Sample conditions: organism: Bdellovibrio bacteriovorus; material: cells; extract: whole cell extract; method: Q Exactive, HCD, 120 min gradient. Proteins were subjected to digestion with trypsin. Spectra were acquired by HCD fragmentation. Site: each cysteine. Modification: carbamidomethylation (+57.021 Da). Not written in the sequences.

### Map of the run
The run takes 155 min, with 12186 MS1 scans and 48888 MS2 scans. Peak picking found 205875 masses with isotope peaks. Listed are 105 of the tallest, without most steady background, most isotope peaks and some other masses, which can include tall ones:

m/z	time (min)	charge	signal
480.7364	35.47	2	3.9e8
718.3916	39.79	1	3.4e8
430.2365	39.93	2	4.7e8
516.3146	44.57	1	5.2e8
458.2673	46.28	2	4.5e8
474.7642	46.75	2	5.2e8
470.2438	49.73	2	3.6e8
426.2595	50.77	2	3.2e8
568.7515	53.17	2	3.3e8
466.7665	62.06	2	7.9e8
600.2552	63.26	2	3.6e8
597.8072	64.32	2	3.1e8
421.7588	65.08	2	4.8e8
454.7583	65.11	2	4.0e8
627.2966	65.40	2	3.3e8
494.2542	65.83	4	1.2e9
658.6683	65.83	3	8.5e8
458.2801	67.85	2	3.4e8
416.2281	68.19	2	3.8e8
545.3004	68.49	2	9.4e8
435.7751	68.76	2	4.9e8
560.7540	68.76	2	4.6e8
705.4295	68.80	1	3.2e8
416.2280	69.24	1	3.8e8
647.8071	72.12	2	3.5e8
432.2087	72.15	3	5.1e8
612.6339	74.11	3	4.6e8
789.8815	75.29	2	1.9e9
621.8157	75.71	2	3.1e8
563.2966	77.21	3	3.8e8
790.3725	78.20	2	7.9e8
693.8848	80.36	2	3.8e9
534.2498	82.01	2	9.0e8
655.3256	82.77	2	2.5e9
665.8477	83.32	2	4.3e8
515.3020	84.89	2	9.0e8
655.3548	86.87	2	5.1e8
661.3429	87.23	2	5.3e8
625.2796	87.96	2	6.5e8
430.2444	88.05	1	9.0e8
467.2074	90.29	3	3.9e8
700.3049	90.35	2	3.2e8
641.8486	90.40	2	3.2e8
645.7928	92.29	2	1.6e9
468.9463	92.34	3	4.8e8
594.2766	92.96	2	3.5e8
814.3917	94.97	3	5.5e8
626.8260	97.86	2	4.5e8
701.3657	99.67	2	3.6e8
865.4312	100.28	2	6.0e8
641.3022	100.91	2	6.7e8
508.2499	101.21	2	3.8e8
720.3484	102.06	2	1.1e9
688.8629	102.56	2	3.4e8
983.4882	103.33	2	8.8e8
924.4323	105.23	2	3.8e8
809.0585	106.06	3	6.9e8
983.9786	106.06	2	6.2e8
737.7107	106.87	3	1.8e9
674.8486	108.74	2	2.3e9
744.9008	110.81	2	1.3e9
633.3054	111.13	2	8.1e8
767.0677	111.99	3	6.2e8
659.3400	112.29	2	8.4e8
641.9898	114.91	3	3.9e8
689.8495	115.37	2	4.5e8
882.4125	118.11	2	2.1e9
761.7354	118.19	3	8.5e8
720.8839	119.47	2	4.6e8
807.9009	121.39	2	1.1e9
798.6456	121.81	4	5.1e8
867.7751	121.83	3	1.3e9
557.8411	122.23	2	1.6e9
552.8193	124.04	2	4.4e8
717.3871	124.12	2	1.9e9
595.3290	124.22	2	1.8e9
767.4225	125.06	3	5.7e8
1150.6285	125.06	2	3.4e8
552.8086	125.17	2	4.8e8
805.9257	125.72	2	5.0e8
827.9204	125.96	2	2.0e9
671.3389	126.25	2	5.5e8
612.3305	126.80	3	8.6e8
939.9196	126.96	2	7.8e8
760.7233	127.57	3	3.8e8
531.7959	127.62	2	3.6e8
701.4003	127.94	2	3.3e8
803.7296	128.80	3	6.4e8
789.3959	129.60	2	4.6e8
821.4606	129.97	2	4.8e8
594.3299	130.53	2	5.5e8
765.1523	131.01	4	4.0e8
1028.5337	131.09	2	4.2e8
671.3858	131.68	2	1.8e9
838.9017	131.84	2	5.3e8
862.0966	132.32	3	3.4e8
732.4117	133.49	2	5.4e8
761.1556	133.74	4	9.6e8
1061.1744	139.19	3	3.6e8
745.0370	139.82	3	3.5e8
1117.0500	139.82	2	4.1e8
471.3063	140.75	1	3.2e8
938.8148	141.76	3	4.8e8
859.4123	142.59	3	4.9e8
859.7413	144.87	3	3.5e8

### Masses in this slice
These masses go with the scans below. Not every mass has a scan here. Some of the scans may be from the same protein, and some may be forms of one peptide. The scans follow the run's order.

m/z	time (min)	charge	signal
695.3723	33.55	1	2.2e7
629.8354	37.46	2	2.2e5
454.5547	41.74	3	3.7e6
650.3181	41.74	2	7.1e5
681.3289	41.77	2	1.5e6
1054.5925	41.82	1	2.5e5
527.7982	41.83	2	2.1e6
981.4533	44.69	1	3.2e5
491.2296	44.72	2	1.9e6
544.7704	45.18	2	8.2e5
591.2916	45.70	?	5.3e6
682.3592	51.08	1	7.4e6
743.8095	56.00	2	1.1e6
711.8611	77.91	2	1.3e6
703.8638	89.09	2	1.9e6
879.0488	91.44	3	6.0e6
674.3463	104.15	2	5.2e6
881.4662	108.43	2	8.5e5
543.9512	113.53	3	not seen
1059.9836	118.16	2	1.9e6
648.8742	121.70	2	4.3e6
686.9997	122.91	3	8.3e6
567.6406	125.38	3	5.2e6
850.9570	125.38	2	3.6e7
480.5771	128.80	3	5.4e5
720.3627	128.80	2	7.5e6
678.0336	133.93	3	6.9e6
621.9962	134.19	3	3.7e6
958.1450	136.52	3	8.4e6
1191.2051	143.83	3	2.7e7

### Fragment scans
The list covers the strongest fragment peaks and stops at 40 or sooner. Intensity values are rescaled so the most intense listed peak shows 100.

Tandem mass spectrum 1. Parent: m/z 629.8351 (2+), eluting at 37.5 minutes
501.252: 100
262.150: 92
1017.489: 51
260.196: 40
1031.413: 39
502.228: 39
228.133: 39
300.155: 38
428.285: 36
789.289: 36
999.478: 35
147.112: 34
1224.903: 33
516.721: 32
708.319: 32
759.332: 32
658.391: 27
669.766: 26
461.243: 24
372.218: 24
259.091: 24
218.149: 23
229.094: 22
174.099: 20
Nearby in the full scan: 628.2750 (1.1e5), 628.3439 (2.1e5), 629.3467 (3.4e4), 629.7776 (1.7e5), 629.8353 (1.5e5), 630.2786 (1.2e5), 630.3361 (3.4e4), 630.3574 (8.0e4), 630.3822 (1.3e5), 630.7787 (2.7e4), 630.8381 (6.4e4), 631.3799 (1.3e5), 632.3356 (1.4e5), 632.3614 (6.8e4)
Proposed sequence: not identified

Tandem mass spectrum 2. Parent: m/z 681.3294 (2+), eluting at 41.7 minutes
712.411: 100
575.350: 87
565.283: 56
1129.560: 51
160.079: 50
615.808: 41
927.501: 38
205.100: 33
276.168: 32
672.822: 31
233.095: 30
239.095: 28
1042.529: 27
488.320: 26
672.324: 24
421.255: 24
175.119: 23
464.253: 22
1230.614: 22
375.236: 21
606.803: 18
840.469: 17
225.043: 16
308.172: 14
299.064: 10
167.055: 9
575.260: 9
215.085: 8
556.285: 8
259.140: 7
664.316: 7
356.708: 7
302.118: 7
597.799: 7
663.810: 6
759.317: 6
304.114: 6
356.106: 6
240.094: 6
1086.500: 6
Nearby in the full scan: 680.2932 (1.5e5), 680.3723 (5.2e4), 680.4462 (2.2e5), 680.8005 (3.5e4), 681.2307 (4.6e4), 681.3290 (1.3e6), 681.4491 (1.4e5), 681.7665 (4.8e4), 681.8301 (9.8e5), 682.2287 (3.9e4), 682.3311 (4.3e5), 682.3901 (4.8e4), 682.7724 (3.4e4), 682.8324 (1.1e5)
Proposed sequence: MTSDSQHSLVTR
Probability: 0.99
From: KAP NTPase domain-containing protein (Bd0194, Q6MR98)
Annotation: 175.119 is y1 | 205.100 is a2 | 215.085 is b2-H2O | 233.095 is b2 | 259.140 is y2-NH3 | 276.168 is y2 | 302.118 is b3-H2O | 304.114 is internal TSD | 356.708 is y6^2 | 375.236 is y3 | 464.253 is y8^2 | 488.320 is y4 | 556.285 is y10-H2O^2 | 565.283 is y10^2 | 575.350 is y5 | 606.803 is y11-H2O^2 | 615.808 is y11^2 | 672.324 is prec-H2O^2 | 672.822 is prec-NH3^2 | 712.411 is y6 | 840.469 is y7 | 927.501 is y8 | 1042.529 is y9 | 1086.500 is b10 | 1129.560 is y10 | 1230.614 is y11

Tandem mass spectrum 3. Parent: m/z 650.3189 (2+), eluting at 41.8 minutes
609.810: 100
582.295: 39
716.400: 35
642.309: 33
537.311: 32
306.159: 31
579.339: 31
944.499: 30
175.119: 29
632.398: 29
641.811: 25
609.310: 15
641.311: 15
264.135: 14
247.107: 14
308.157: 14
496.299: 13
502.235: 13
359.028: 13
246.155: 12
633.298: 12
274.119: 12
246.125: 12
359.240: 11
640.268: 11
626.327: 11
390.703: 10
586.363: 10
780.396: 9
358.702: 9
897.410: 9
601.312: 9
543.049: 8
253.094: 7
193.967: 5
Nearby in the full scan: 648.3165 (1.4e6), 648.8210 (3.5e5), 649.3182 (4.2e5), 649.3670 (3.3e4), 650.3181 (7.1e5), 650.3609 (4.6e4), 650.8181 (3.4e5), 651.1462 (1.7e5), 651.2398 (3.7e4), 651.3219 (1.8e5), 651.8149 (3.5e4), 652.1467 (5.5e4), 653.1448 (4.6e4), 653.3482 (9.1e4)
Proposed sequence: QYLDHM[Oxidation]HIAR
Probability: 0.80
From: KAP NTPase domain-containing protein (Bd0194, Q6MR98), if the peptide is right
Annotation: 175.119 is y1 | 246.155 is y2 | 264.135 is a2 | 274.119 is b2-H2O | 358.702 is y6-CH4SO^2 | 359.240 is y3 | 390.703 is y6^2 | 496.299 is y4 | 502.235 is b4-H2O | 579.339 is y5-CH4SO | 640.268 is b5-NH3 | 641.311 is prec-H2O^2 | 641.811 is prec-NH3^2 | 642.309 is prec-NH3^2 13C | 716.400 is y6-CH4SO | 780.396 is y6

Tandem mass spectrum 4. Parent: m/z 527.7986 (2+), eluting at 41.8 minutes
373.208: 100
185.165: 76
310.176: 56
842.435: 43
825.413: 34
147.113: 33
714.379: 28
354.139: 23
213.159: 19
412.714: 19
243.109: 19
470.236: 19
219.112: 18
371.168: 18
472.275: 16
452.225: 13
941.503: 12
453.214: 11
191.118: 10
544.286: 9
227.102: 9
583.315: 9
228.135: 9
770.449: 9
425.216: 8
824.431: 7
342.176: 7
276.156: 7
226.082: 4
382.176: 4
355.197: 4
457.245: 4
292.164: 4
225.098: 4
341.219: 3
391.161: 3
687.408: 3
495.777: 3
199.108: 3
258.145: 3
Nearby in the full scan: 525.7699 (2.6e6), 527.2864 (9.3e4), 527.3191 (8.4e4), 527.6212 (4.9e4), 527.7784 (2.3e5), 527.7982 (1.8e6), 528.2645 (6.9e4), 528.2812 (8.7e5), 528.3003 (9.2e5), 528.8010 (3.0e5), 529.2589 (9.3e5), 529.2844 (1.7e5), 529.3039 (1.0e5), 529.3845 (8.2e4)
Proposed sequence: IVQNQVPEK
Probability: 0.99
From: ATP-dependent Clp protease subunit (clpA, Q6MNG8)
Annotation: 147.113 is y1 | 185.165 is a2 | 199.108 is internal PE-CO | 213.159 is b2 | 227.102 is internal PE | 228.135 is internal VQ | 243.109 is internal QN | 258.145 is y2-H2O | 276.156 is y2 | 341.219 is b3 | 342.176 is internal VQN | 355.197 is y3-H2O | 371.168 is internal QNQ | 373.208 is y3 | 412.714 is y7-H2O^2 | 470.236 is internal VQNQ | 472.275 is y4 | 583.315 is b5 | 714.379 is y6 | 824.431 is y7-H2O | 825.413 is y7-NH3 | 842.435 is y7 | 941.503 is y8

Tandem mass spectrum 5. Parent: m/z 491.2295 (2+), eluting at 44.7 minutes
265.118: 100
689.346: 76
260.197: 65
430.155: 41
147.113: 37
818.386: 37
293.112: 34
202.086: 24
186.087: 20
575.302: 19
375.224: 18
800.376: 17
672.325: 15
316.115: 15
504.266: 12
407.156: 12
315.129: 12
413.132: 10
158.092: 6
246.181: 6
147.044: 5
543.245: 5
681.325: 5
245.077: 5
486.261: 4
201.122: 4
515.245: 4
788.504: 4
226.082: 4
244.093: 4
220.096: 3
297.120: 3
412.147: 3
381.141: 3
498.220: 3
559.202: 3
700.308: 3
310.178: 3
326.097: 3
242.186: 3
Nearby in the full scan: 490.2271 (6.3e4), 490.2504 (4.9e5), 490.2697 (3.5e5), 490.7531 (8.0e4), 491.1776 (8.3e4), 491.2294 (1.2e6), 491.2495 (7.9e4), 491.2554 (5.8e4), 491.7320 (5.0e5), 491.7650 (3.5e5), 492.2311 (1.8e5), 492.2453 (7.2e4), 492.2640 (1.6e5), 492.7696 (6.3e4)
Proposed sequence: YENAEDIK
Probability: 0.99
From: ATP-dependent Clp protease subunit (clpA, Q6MNG8)
Annotation: 147.113 is y1 | 158.092 is internal NA-CO | 186.087 is internal NA | 226.082 is internal EN-H2O | 242.186 is y2-H2O | 244.093 is internal EN | 245.077 is internal ED | 260.197 is y2 | 265.118 is a2 | 293.112 is b2 | 297.120 is internal ENA-H2O | 315.129 is internal ENA | 316.115 is internal AED | 375.224 is y3 | 407.156 is b3 | 430.155 is internal NAED | 504.266 is y4 | 575.302 is y5 | 672.325 is y6-NH3 | 689.346 is y6 | 800.376 is y7-H2O | 818.386 is y7

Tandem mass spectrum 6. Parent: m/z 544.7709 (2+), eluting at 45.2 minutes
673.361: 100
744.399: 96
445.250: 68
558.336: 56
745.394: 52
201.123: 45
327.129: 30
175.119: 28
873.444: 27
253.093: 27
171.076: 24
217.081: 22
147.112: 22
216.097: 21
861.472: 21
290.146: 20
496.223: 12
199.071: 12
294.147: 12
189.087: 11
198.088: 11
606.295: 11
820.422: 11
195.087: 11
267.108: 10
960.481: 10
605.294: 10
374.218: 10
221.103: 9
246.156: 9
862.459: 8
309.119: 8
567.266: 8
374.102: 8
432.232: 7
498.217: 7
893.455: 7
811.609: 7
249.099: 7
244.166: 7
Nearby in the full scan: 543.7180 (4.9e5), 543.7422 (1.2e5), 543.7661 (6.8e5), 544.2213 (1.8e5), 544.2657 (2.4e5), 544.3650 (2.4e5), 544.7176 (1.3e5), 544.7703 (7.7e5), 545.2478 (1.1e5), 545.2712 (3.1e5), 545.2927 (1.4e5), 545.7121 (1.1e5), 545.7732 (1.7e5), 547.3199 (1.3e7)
Proposed sequence: AGSEADIAQAR
Probability: 0.99
From: 3-deoxy-D-manno-octulosonic acid transferase (kdtA, Q6MKM1)
Annotation: 175.119 is y1 | 189.087 is internal SE-CO | 198.088 is b3-H2O | 199.071 is internal SE-H2O | 216.097 is b3 | 217.081 is internal SE | 246.156 is y2 | 327.129 is b4-H2O | 374.218 is y3 | 445.250 is y4 | 558.336 is y5 | 673.361 is y6 | 744.399 is y7 | 873.444 is y8 | 960.481 is y9

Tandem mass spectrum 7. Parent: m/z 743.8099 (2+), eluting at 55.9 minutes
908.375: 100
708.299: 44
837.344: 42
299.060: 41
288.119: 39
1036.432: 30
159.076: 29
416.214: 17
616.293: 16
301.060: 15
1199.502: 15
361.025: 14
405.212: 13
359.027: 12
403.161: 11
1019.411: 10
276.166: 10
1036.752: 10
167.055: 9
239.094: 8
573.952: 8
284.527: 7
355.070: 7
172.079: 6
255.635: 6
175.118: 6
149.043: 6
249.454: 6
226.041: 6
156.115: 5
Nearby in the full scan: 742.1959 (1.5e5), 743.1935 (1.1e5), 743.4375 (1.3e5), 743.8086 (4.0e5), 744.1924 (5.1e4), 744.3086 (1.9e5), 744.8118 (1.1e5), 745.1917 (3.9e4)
Proposed sequence: SAEYQAEGMDETR
Probability: 0.99
From: ATP-dependent Clp protease subunit (clpA, Q6MNG8)
Annotation: 159.076 is b2 | 175.118 is y1 | 276.166 is y2 | 288.119 is b3 | 405.212 is y3 | 708.299 is y6 | 837.344 is y7 | 908.375 is y8 | 1019.411 is y9-NH3 | 1036.432 is y9 | 1199.502 is y10

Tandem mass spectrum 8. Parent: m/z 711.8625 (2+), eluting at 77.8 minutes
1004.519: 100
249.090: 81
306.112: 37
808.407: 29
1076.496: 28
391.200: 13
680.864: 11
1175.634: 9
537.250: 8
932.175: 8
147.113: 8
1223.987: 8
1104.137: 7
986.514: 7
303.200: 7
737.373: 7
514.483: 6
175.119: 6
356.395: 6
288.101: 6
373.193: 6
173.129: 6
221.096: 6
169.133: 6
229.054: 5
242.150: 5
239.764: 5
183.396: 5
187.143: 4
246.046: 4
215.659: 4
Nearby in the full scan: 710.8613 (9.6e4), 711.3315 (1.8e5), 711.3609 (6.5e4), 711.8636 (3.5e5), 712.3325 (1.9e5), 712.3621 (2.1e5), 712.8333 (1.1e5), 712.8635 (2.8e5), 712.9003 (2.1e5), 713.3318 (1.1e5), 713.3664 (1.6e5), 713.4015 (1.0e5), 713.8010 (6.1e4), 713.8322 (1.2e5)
Proposed sequence: M[Oxidation]TGLPVASISSSEK
Probability: 0.99
From: ATP-dependent Clp protease subunit (clpA, Q6MNG8)
Annotation: 147.113 is y1 | 221.096 is a2 | 249.090 is b2 | 288.101 is b3-H2O | 306.112 is b3 | 537.250 is y5 | 737.373 is y7 | 808.407 is y8 | 986.514 is y10-H2O | 1004.519 is y10

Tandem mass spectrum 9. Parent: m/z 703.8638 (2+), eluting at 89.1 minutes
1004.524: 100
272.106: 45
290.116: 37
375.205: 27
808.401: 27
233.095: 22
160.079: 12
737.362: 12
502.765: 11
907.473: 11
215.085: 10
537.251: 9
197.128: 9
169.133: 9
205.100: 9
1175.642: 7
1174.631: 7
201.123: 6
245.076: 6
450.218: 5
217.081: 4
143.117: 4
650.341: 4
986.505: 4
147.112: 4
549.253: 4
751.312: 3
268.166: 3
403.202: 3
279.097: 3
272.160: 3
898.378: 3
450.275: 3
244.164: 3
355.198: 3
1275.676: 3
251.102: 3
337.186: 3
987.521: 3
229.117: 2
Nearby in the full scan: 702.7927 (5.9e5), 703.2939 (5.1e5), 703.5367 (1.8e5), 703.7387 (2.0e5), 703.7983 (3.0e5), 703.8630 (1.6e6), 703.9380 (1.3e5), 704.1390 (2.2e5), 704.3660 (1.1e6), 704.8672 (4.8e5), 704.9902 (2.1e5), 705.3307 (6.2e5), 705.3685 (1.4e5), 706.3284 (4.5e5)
Against scan 8, the neutral mass is about 16.00 Da lighter. Recurring here: that scan's y1, y5, y7, y8 and y10. Moved by the same mass: that scan's b2 to 233.095, b3 to 290.116.
Proposed sequence: MTGLPVASISSSEK
Probability: 0.99
From: ATP-dependent Clp protease subunit (clpA, Q6MNG8)
Annotation: 147.112 is y1 | 169.133 is internal PV-CO | 197.128 is internal PV | 201.123 is internal SI | 205.100 is a2 | 215.085 is b2-H2O | 217.081 is internal SE | 233.095 is b2 | 268.166 is internal GLP | 272.106 is b3-H2O | 272.160 is internal TGL | 290.116 is b3 | 355.198 is internal PVAS | 375.205 is a4 | 403.202 is b4 | 450.218 is y4 | 502.765 is y10^2 | 537.251 is y5 | 650.341 is y6 | 737.362 is y7 | 808.401 is y8 | 907.473 is y9 | 986.505 is y10-H2O | 1004.524 is y10 | 1174.631 is y12 | 1175.642 is y12 13C | 1275.676 is y13

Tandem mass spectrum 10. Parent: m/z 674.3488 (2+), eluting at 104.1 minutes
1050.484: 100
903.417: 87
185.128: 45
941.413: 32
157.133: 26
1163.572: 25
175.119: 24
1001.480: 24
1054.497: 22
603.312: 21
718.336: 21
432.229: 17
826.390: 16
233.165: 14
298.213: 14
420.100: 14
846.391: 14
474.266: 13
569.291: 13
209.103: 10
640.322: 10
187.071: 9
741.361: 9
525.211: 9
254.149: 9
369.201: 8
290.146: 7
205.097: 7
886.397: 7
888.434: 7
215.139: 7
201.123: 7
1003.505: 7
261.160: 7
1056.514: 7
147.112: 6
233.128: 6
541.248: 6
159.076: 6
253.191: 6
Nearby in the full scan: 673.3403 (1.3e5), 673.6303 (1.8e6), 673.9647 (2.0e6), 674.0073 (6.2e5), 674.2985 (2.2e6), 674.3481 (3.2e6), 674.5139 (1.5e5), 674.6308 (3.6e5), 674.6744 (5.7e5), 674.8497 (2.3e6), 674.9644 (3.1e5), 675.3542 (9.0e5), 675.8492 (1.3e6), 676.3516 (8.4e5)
Proposed sequence: ALIFGQDEAIDR
Probability: 0.99
From: ATP-dependent Clp protease subunit (clpA, Q6MNG8)
Annotation: 157.133 is a2 | 175.119 is y1 | 185.128 is b2 | 205.097 is internal FG | 233.165 is internal IF-CO | 261.160 is internal IF | 290.146 is y2 | 298.213 is b3 | 474.266 is y4 | 603.312 is y5 | 718.336 is y6 | 846.391 is y7 | 886.397 is y8-NH3 | 903.417 is y8 | 1050.484 is y9 | 1163.572 is y10

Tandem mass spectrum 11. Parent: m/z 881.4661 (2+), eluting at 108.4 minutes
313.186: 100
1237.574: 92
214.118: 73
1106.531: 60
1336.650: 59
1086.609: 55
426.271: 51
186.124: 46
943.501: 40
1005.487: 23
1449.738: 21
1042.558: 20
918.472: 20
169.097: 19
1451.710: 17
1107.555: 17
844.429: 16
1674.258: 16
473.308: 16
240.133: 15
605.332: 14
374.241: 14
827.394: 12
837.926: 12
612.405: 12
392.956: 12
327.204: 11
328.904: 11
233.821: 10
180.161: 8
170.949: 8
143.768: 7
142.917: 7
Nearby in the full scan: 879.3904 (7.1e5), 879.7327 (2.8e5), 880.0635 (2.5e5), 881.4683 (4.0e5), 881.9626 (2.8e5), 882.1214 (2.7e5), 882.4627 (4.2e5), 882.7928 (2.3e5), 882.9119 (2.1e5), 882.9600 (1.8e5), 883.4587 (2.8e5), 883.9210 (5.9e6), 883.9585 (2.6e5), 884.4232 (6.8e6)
Proposed sequence: NVVLVMTSNAGALETSR
Probability: 0.99
From: ATP-dependent Clp protease subunit (clpA, Q6MNG8)
Annotation: 186.124 is a2 | 214.118 is b2 | 313.186 is b3 | 426.271 is b4 | 605.332 is y5 | 918.472 is y9 | 1005.487 is y10 | 1106.531 is y11 | 1237.574 is y12 | 1336.650 is y13 | 1449.738 is y14

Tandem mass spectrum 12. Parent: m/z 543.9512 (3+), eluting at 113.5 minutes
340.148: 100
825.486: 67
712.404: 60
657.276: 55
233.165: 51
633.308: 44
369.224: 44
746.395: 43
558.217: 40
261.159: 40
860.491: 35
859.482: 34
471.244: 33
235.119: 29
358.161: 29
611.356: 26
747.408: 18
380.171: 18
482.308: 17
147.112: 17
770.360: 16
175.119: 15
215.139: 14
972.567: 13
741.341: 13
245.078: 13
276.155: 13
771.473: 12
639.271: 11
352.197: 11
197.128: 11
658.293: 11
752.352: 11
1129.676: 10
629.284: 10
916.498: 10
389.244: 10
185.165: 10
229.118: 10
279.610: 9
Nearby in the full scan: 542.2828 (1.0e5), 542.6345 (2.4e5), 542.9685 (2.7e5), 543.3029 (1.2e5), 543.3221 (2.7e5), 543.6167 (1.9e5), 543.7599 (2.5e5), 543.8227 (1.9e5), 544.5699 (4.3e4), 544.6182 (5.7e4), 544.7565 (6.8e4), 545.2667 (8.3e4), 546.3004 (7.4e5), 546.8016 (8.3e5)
Proposed sequence: HPYCVLLLDEIEK with an M+1 precursor
Probability: 0.99
From: ATP-dependent Clp protease subunit (clpA, Q6MNG8)
Annotation: 147.112 is y1 | 235.119 is b2 | 276.155 is y2 | 279.610 is b4^2 | 340.148 is internal LDE-H2O | 358.161 is internal LDE | 380.171 is b3-H2O | 389.244 is y3 | 471.244 is internal LLDE | 558.217 is b4 | 629.284 is a5 | 633.308 is y5 | 639.271 is b5-H2O | 657.276 is b5 | 746.395 is y6 | 752.352 is b6-H2O | 770.360 is b6 | 859.482 is y7 | 860.491 is y7 13C | 972.567 is y8

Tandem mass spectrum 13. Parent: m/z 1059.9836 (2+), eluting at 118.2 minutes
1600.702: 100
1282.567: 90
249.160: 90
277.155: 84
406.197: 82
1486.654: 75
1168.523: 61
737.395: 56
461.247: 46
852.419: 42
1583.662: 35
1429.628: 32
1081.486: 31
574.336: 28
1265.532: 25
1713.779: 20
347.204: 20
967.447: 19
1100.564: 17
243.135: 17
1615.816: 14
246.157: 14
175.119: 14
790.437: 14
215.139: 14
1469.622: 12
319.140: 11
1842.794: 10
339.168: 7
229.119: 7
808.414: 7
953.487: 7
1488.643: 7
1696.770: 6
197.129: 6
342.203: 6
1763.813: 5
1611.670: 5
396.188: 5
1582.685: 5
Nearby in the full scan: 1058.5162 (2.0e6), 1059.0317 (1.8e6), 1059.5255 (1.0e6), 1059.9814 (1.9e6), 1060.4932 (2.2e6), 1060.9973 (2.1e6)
Proposed sequence: YLEINGFNSNDDYINTAR
Probability: 0.90
From: KAP NTPase domain-containing protein (Bd0194, Q6MR98)
Annotation: 175.119 is y1 | 215.139 is internal LE-CO | 243.135 is internal LE | 246.157 is y2 | 249.160 is a2 | 277.155 is b2 | 319.140 is internal NGF | 347.204 is y3 | 406.197 is b3 | 461.247 is y4 | 574.336 is y5 | 737.395 is y6 | 852.419 is y7 | 967.447 is y8 | 1081.486 is y9 | 1168.523 is y10 | 1265.532 is y11-NH3 | 1282.567 is y11 | 1429.628 is y12 | 1469.622 is y13-NH3 | 1486.654 is y13 | 1582.685 is y14-H2O | 1583.662 is y14-NH3 | 1600.702 is y14 | 1696.770 is y15-NH3 | 1713.779 is y15

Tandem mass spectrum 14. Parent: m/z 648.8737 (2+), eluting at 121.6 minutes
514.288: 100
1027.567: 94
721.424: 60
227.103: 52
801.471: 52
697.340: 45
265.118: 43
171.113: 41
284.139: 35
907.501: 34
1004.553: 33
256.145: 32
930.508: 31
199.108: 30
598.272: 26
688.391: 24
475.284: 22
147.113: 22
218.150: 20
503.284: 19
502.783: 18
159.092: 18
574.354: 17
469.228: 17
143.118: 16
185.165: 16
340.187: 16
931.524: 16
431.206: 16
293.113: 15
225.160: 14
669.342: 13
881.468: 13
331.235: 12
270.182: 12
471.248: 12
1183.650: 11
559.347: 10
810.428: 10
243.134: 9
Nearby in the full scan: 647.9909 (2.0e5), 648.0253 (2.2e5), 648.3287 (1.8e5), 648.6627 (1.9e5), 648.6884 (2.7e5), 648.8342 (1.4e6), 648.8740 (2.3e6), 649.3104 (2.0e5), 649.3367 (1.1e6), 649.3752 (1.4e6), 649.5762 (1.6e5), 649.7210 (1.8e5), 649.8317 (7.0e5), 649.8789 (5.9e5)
Proposed sequence: IGVPEIEEVIAK
Probability: 0.99
From: ATP-dependent Clp protease subunit (clpA, Q6MNG8)
Annotation: 143.118 is a2 | 147.113 is y1 | 171.113 is b2 | 199.108 is internal PE-CO | 218.150 is y2 | 227.103 is internal PE | 243.134 is internal EI | 270.182 is b3 | 331.235 is y3 | 340.187 is internal PEI | 469.228 is internal PEIE | 471.248 is internal IEEV | 514.288 is y9^2 | 559.347 is y5 | 598.272 is internal PEIEE | 688.391 is y6 | 697.340 is internal PEIEEV | 801.471 is y7 | 930.508 is y8 | 1027.567 is y9 | 1183.650 is y11
Another precursor seems to contribute: YEPWFVSQIK, 2+, precursor 648.83. Ions: 293.113 is b2 | 574.354 is y5 | 721.424 is y6 | 907.501 is y7 | 1004.553 is y8

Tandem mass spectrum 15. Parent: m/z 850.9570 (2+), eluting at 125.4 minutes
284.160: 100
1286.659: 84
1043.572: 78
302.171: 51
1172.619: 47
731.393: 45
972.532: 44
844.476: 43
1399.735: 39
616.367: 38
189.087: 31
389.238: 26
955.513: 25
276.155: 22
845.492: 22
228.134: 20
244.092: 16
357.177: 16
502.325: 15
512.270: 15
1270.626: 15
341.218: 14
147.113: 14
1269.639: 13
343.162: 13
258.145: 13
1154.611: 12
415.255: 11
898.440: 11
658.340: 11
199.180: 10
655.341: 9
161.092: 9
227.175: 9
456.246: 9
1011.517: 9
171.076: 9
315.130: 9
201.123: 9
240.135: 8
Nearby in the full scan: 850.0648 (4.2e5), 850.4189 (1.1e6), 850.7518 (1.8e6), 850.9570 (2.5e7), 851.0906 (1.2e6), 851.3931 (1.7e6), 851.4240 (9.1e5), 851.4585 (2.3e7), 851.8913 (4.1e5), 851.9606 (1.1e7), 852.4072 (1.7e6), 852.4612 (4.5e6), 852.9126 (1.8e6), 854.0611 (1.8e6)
Proposed sequence: TSILNEAQLDNLLEK
Probability: 0.99
From: KAP NTPase domain-containing protein (Bd0194, Q6MR98)
Annotation: 147.113 is y1 | 161.092 is a2 | 171.076 is b2-H2O | 189.087 is b2 | 199.180 is internal IL-CO | 201.123 is internal SI | 227.175 is internal IL | 228.134 is internal LN | 244.092 is internal NE | 258.145 is y2-H2O | 276.155 is y2 | 284.160 is b3-H2O | 302.171 is b3 | 315.130 is internal NEA | 341.218 is internal ILN | 343.162 is internal LDN | 357.177 is internal LNE | 389.238 is y3 | 415.255 is b4 | 456.246 is internal LDNL | 502.325 is y4 | 512.270 is b5-NH3 | 616.367 is y5 | 658.340 is b6 | 731.393 is y6 | 844.476 is y7 | 955.513 is y8-NH3 | 972.532 is y8 | 1043.572 is y9 | 1154.611 is y10-H2O | 1172.619 is y10 | 1269.639 is y11-NH3 | 1286.659 is y11 | 1399.735 is y12

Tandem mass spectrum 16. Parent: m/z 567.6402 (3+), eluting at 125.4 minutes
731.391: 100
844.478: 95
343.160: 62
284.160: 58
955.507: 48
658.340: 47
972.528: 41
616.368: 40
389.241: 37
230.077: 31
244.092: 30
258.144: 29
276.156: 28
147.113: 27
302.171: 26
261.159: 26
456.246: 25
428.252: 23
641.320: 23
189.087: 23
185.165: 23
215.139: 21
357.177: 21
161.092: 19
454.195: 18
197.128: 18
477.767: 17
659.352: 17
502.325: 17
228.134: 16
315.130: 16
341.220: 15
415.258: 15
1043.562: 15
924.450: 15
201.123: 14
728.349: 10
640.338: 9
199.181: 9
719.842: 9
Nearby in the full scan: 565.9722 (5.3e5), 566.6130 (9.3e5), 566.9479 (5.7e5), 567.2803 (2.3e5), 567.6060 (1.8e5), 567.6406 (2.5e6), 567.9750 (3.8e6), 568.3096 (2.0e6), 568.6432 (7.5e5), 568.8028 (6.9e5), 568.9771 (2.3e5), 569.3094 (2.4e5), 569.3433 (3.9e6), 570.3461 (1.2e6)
Same neutral mass as scan 15, in a different charge state and at about the same time. The peaks in common include scan 15's y2, y3, y4, y5, y6, y7, y8 and y9.
Proposed sequence: TSILNEAQLDNLLEK
Probability: 0.99
From: KAP NTPase domain-containing protein (Bd0194, Q6MR98)
Annotation: 147.113 is y1 | 161.092 is a2 | 189.087 is b2 | 201.123 is internal SI | 228.134 is internal LN | 230.077 is internal DN | 244.092 is internal NE | 258.144 is y2-H2O | 276.156 is y2 | 284.160 is b3-H2O | 302.171 is b3 | 315.130 is internal NEA | 341.220 is internal ILN | 343.160 is internal LDN | 357.177 is internal LNE | 389.241 is y3 | 415.258 is b4 | 428.252 is internal SILN | 456.246 is internal LDNL | 477.767 is y8-H2O^2 | 502.325 is y4 | 616.368 is y5 | 640.338 is b6-H2O | 641.320 is b6-NH3 | 658.340 is b6 | 731.391 is y6 | 844.478 is y7 | 955.507 is y8-NH3 | 972.528 is y8 | 1043.562 is y9

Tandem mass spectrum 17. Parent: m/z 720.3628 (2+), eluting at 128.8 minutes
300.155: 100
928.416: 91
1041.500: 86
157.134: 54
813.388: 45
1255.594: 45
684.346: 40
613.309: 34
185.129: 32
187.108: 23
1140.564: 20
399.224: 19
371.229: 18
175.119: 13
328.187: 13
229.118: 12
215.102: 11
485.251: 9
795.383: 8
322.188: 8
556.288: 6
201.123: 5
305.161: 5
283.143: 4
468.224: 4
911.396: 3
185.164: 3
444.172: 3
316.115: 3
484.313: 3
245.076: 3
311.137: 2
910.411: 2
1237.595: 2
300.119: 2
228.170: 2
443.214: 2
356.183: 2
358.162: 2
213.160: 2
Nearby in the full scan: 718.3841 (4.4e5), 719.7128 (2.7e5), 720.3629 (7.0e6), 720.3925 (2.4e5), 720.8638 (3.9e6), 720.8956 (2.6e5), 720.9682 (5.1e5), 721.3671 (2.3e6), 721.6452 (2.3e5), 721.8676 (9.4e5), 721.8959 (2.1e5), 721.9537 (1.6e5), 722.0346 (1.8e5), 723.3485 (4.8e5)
Proposed sequence: AIDVLDEAGAYFR
Probability: 0.99
From: ATP-dependent Clp protease subunit (clpA, Q6MNG8)
Annotation: 157.134 is a2 | 175.119 is y1 | 185.129 is b2 | 185.164 is internal VL-CO | 187.108 is internal DV-CO | 201.123 is internal ID-CO | 213.160 is internal VL | 215.102 is internal DV | 229.118 is internal ID | 245.076 is internal DE | 283.143 is internal YF-CO | 300.155 is b3 | 305.161 is y2-NH3 | 311.137 is internal YF | 316.115 is internal DEA | 322.188 is y2 | 328.187 is internal IDV | 358.162 is internal LDE | 371.229 is a4 | 399.224 is b4 | 443.214 is internal DVLD | 468.224 is y3-NH3 | 485.251 is y3 | 556.288 is y4 | 613.309 is y5 | 684.346 is y6 | 795.383 is y7-H2O | 813.388 is y7 | 910.411 is y8-H2O | 911.396 is y8-NH3 | 928.416 is y8 | 1041.500 is y9 | 1140.564 is y10 | 1237.595 is y11-H2O | 1255.594 is y11

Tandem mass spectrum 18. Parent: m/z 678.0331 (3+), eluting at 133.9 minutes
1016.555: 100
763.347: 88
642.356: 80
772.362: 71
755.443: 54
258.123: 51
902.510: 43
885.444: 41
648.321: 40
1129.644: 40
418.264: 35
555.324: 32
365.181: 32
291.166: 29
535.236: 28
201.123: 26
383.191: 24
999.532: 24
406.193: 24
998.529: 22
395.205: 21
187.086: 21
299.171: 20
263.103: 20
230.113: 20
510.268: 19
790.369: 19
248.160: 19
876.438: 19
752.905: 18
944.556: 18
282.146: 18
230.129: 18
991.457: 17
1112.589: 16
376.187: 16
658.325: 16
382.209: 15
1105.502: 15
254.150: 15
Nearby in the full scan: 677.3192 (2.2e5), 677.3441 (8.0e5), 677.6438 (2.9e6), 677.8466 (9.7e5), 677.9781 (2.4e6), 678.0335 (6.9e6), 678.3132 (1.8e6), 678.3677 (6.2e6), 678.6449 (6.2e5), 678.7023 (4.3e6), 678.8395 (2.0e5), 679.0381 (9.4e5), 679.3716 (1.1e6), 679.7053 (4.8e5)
Proposed sequence: QGLTQFDIINFISHGITK
Probability: 0.99
From: ATP-dependent Clp protease subunit (clpA, Q6MNG8)
Annotation: 201.123 is y4-NH3^2 | 230.113 is internal TQ | 248.160 is y2 | 263.103 is internal FD | 282.146 is b3-NH3 | 299.171 is b3 | 376.187 is internal FDI | 382.209 is b4-H2O | 383.191 is b4-NH3 | 395.205 is internal ISHG | 418.264 is y4 | 510.268 is b5-H2O | 555.324 is y5 | 642.356 is y6 | 658.325 is b6-NH3 | 752.905 is y13^2 | 755.443 is y7 | 772.362 is b7-H2O | 790.369 is b7 | 885.444 is b8-H2O | 902.510 is y8 | 998.529 is b9-H2O | 999.532 is b9-H2O 13C | 1016.555 is b9 | 1112.589 is b10-H2O | 1129.644 is y10

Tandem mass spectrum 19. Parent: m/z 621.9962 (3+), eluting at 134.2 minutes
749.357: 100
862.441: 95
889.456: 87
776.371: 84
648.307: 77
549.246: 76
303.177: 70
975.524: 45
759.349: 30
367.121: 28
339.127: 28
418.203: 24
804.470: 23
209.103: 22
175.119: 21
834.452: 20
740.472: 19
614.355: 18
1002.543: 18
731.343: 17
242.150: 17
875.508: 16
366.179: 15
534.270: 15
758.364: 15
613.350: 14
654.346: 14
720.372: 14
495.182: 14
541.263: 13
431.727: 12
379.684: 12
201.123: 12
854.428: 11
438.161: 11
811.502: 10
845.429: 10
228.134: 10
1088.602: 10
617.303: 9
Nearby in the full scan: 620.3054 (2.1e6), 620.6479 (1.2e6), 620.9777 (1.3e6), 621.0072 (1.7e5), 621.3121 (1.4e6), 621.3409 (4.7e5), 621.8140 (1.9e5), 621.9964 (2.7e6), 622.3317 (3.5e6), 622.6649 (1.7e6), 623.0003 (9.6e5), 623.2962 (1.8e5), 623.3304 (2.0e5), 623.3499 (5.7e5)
Proposed sequence: AHPDITNILLQVMDAGR
Probability: 0.99
From: ATP-dependent Clp protease subunit (clpA, Q6MNG8)
Annotation: 175.119 is y1 | 209.103 is b2 | 228.134 is internal NI | 242.150 is internal LQ | 303.177 is y3 | 366.179 is b7-H2O^2 | 379.684 is y7-H2O^2 | 418.203 is y4 | 431.727 is b8^2 | 534.270 is b5 | 541.263 is internal PDITN | 549.246 is y5 | 617.303 is b6-H2O | 648.307 is y6 | 654.346 is internal PDITNI | 731.343 is b7-H2O | 749.357 is b7 | 758.364 is y7-H2O | 759.349 is y7-NH3 | 776.371 is y7 | 845.429 is b16^2 | 862.441 is b8 | 889.456 is y8 | 975.524 is b9 | 1002.543 is y9 | 1088.602 is b10

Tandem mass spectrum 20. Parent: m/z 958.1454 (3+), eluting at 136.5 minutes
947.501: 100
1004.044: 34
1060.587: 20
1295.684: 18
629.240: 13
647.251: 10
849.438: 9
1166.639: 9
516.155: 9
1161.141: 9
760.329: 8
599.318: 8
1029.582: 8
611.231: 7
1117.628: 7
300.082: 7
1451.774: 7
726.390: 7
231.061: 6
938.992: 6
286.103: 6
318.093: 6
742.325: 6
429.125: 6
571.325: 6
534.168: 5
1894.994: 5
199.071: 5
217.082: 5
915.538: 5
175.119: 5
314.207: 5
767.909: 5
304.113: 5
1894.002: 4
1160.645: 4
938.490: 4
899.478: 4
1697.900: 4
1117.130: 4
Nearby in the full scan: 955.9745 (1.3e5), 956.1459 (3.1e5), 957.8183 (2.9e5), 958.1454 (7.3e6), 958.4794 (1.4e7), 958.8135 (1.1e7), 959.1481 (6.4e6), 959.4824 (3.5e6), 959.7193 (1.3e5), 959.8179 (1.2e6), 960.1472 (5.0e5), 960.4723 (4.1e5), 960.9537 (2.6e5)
Proposed sequence: unknown

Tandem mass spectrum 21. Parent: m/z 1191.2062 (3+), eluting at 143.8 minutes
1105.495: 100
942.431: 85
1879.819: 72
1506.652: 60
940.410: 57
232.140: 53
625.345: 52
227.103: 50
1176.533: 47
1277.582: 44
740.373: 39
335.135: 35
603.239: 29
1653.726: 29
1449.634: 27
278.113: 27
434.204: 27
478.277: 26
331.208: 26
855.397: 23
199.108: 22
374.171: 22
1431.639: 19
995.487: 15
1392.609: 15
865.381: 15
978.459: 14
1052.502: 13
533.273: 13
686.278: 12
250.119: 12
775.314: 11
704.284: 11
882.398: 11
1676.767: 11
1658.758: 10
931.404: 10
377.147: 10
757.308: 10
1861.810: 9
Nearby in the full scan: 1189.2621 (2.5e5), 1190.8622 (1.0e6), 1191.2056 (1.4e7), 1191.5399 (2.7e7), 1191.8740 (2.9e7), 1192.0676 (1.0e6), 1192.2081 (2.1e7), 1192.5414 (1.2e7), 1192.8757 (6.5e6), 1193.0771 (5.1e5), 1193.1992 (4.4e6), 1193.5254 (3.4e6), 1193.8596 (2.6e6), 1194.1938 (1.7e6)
Proposed sequence: no confident match

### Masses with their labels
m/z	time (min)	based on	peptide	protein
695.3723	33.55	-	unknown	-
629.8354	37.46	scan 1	unknown	-
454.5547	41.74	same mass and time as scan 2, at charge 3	MTSDSQHSLVTR	KAP NTPase domain-containing protein (Q6MR98)
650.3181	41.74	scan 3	QYLDHM[Oxidation]HIAR (uncertain)	KAP NTPase domain-containing protein (Q6MR98), if the peptide is right
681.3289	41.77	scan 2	MTSDSQHSLVTR	KAP NTPase domain-containing protein (Q6MR98)
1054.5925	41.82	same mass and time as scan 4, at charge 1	IVQNQVPEK	clpA
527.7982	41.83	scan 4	IVQNQVPEK	clpA
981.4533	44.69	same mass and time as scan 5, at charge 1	YENAEDIK	clpA
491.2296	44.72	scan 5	YENAEDIK	clpA
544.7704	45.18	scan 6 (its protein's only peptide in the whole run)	AGSEADIAQAR	kdtA (rests on one peptide)
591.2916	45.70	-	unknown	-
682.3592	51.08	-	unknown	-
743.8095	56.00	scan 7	SAEYQAEGMDETR	clpA
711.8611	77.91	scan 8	M[Oxidation]TGLPVASISSSEK	clpA
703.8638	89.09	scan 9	MTGLPVASISSSEK	clpA
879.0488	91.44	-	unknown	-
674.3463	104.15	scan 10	ALIFGQDEAIDR	clpA
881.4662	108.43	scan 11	NVVLVMTSNAGALETSR	clpA
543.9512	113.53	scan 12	HPYCVLLLDEIEK with an M+1 precursor	clpA
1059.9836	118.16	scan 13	YLEINGFNSNDDYINTAR	KAP NTPase domain-containing protein (Q6MR98)
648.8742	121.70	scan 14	IGVPEIEEVIAK	clpA
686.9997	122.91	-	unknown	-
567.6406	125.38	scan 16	TSILNEAQLDNLLEK	KAP NTPase domain-containing protein (Q6MR98)
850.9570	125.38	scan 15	TSILNEAQLDNLLEK	KAP NTPase domain-containing protein (Q6MR98)
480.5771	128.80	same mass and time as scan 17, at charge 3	AIDVLDEAGAYFR	clpA
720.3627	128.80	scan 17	AIDVLDEAGAYFR	clpA
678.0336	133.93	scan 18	QGLTQFDIINFISHGITK	clpA
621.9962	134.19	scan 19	AHPDITNILLQVMDAGR	clpA
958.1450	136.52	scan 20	unknown	-
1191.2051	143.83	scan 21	unknown	-

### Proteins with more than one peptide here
- Scans 2, 13, 15 and 16: 3 peptides of KAP NTPase domain-containing protein (Bd0194, Q6MR98). These scans cover residues 681-713 and 717-728 of its 750 residues. Scan 3 may belong here too.
- Scans 4, 5, 7, 8, 9, 10, 11, 12, 14, 17, 18 and 19: 11 peptides of ATP-dependent Clp protease subunit (clpA, Q6MNG8). These scans cover residues 134-151, 166-178, 244-252, 411-423, 426-459, 471-482, 569-598 and 611-627 of its 776 residues.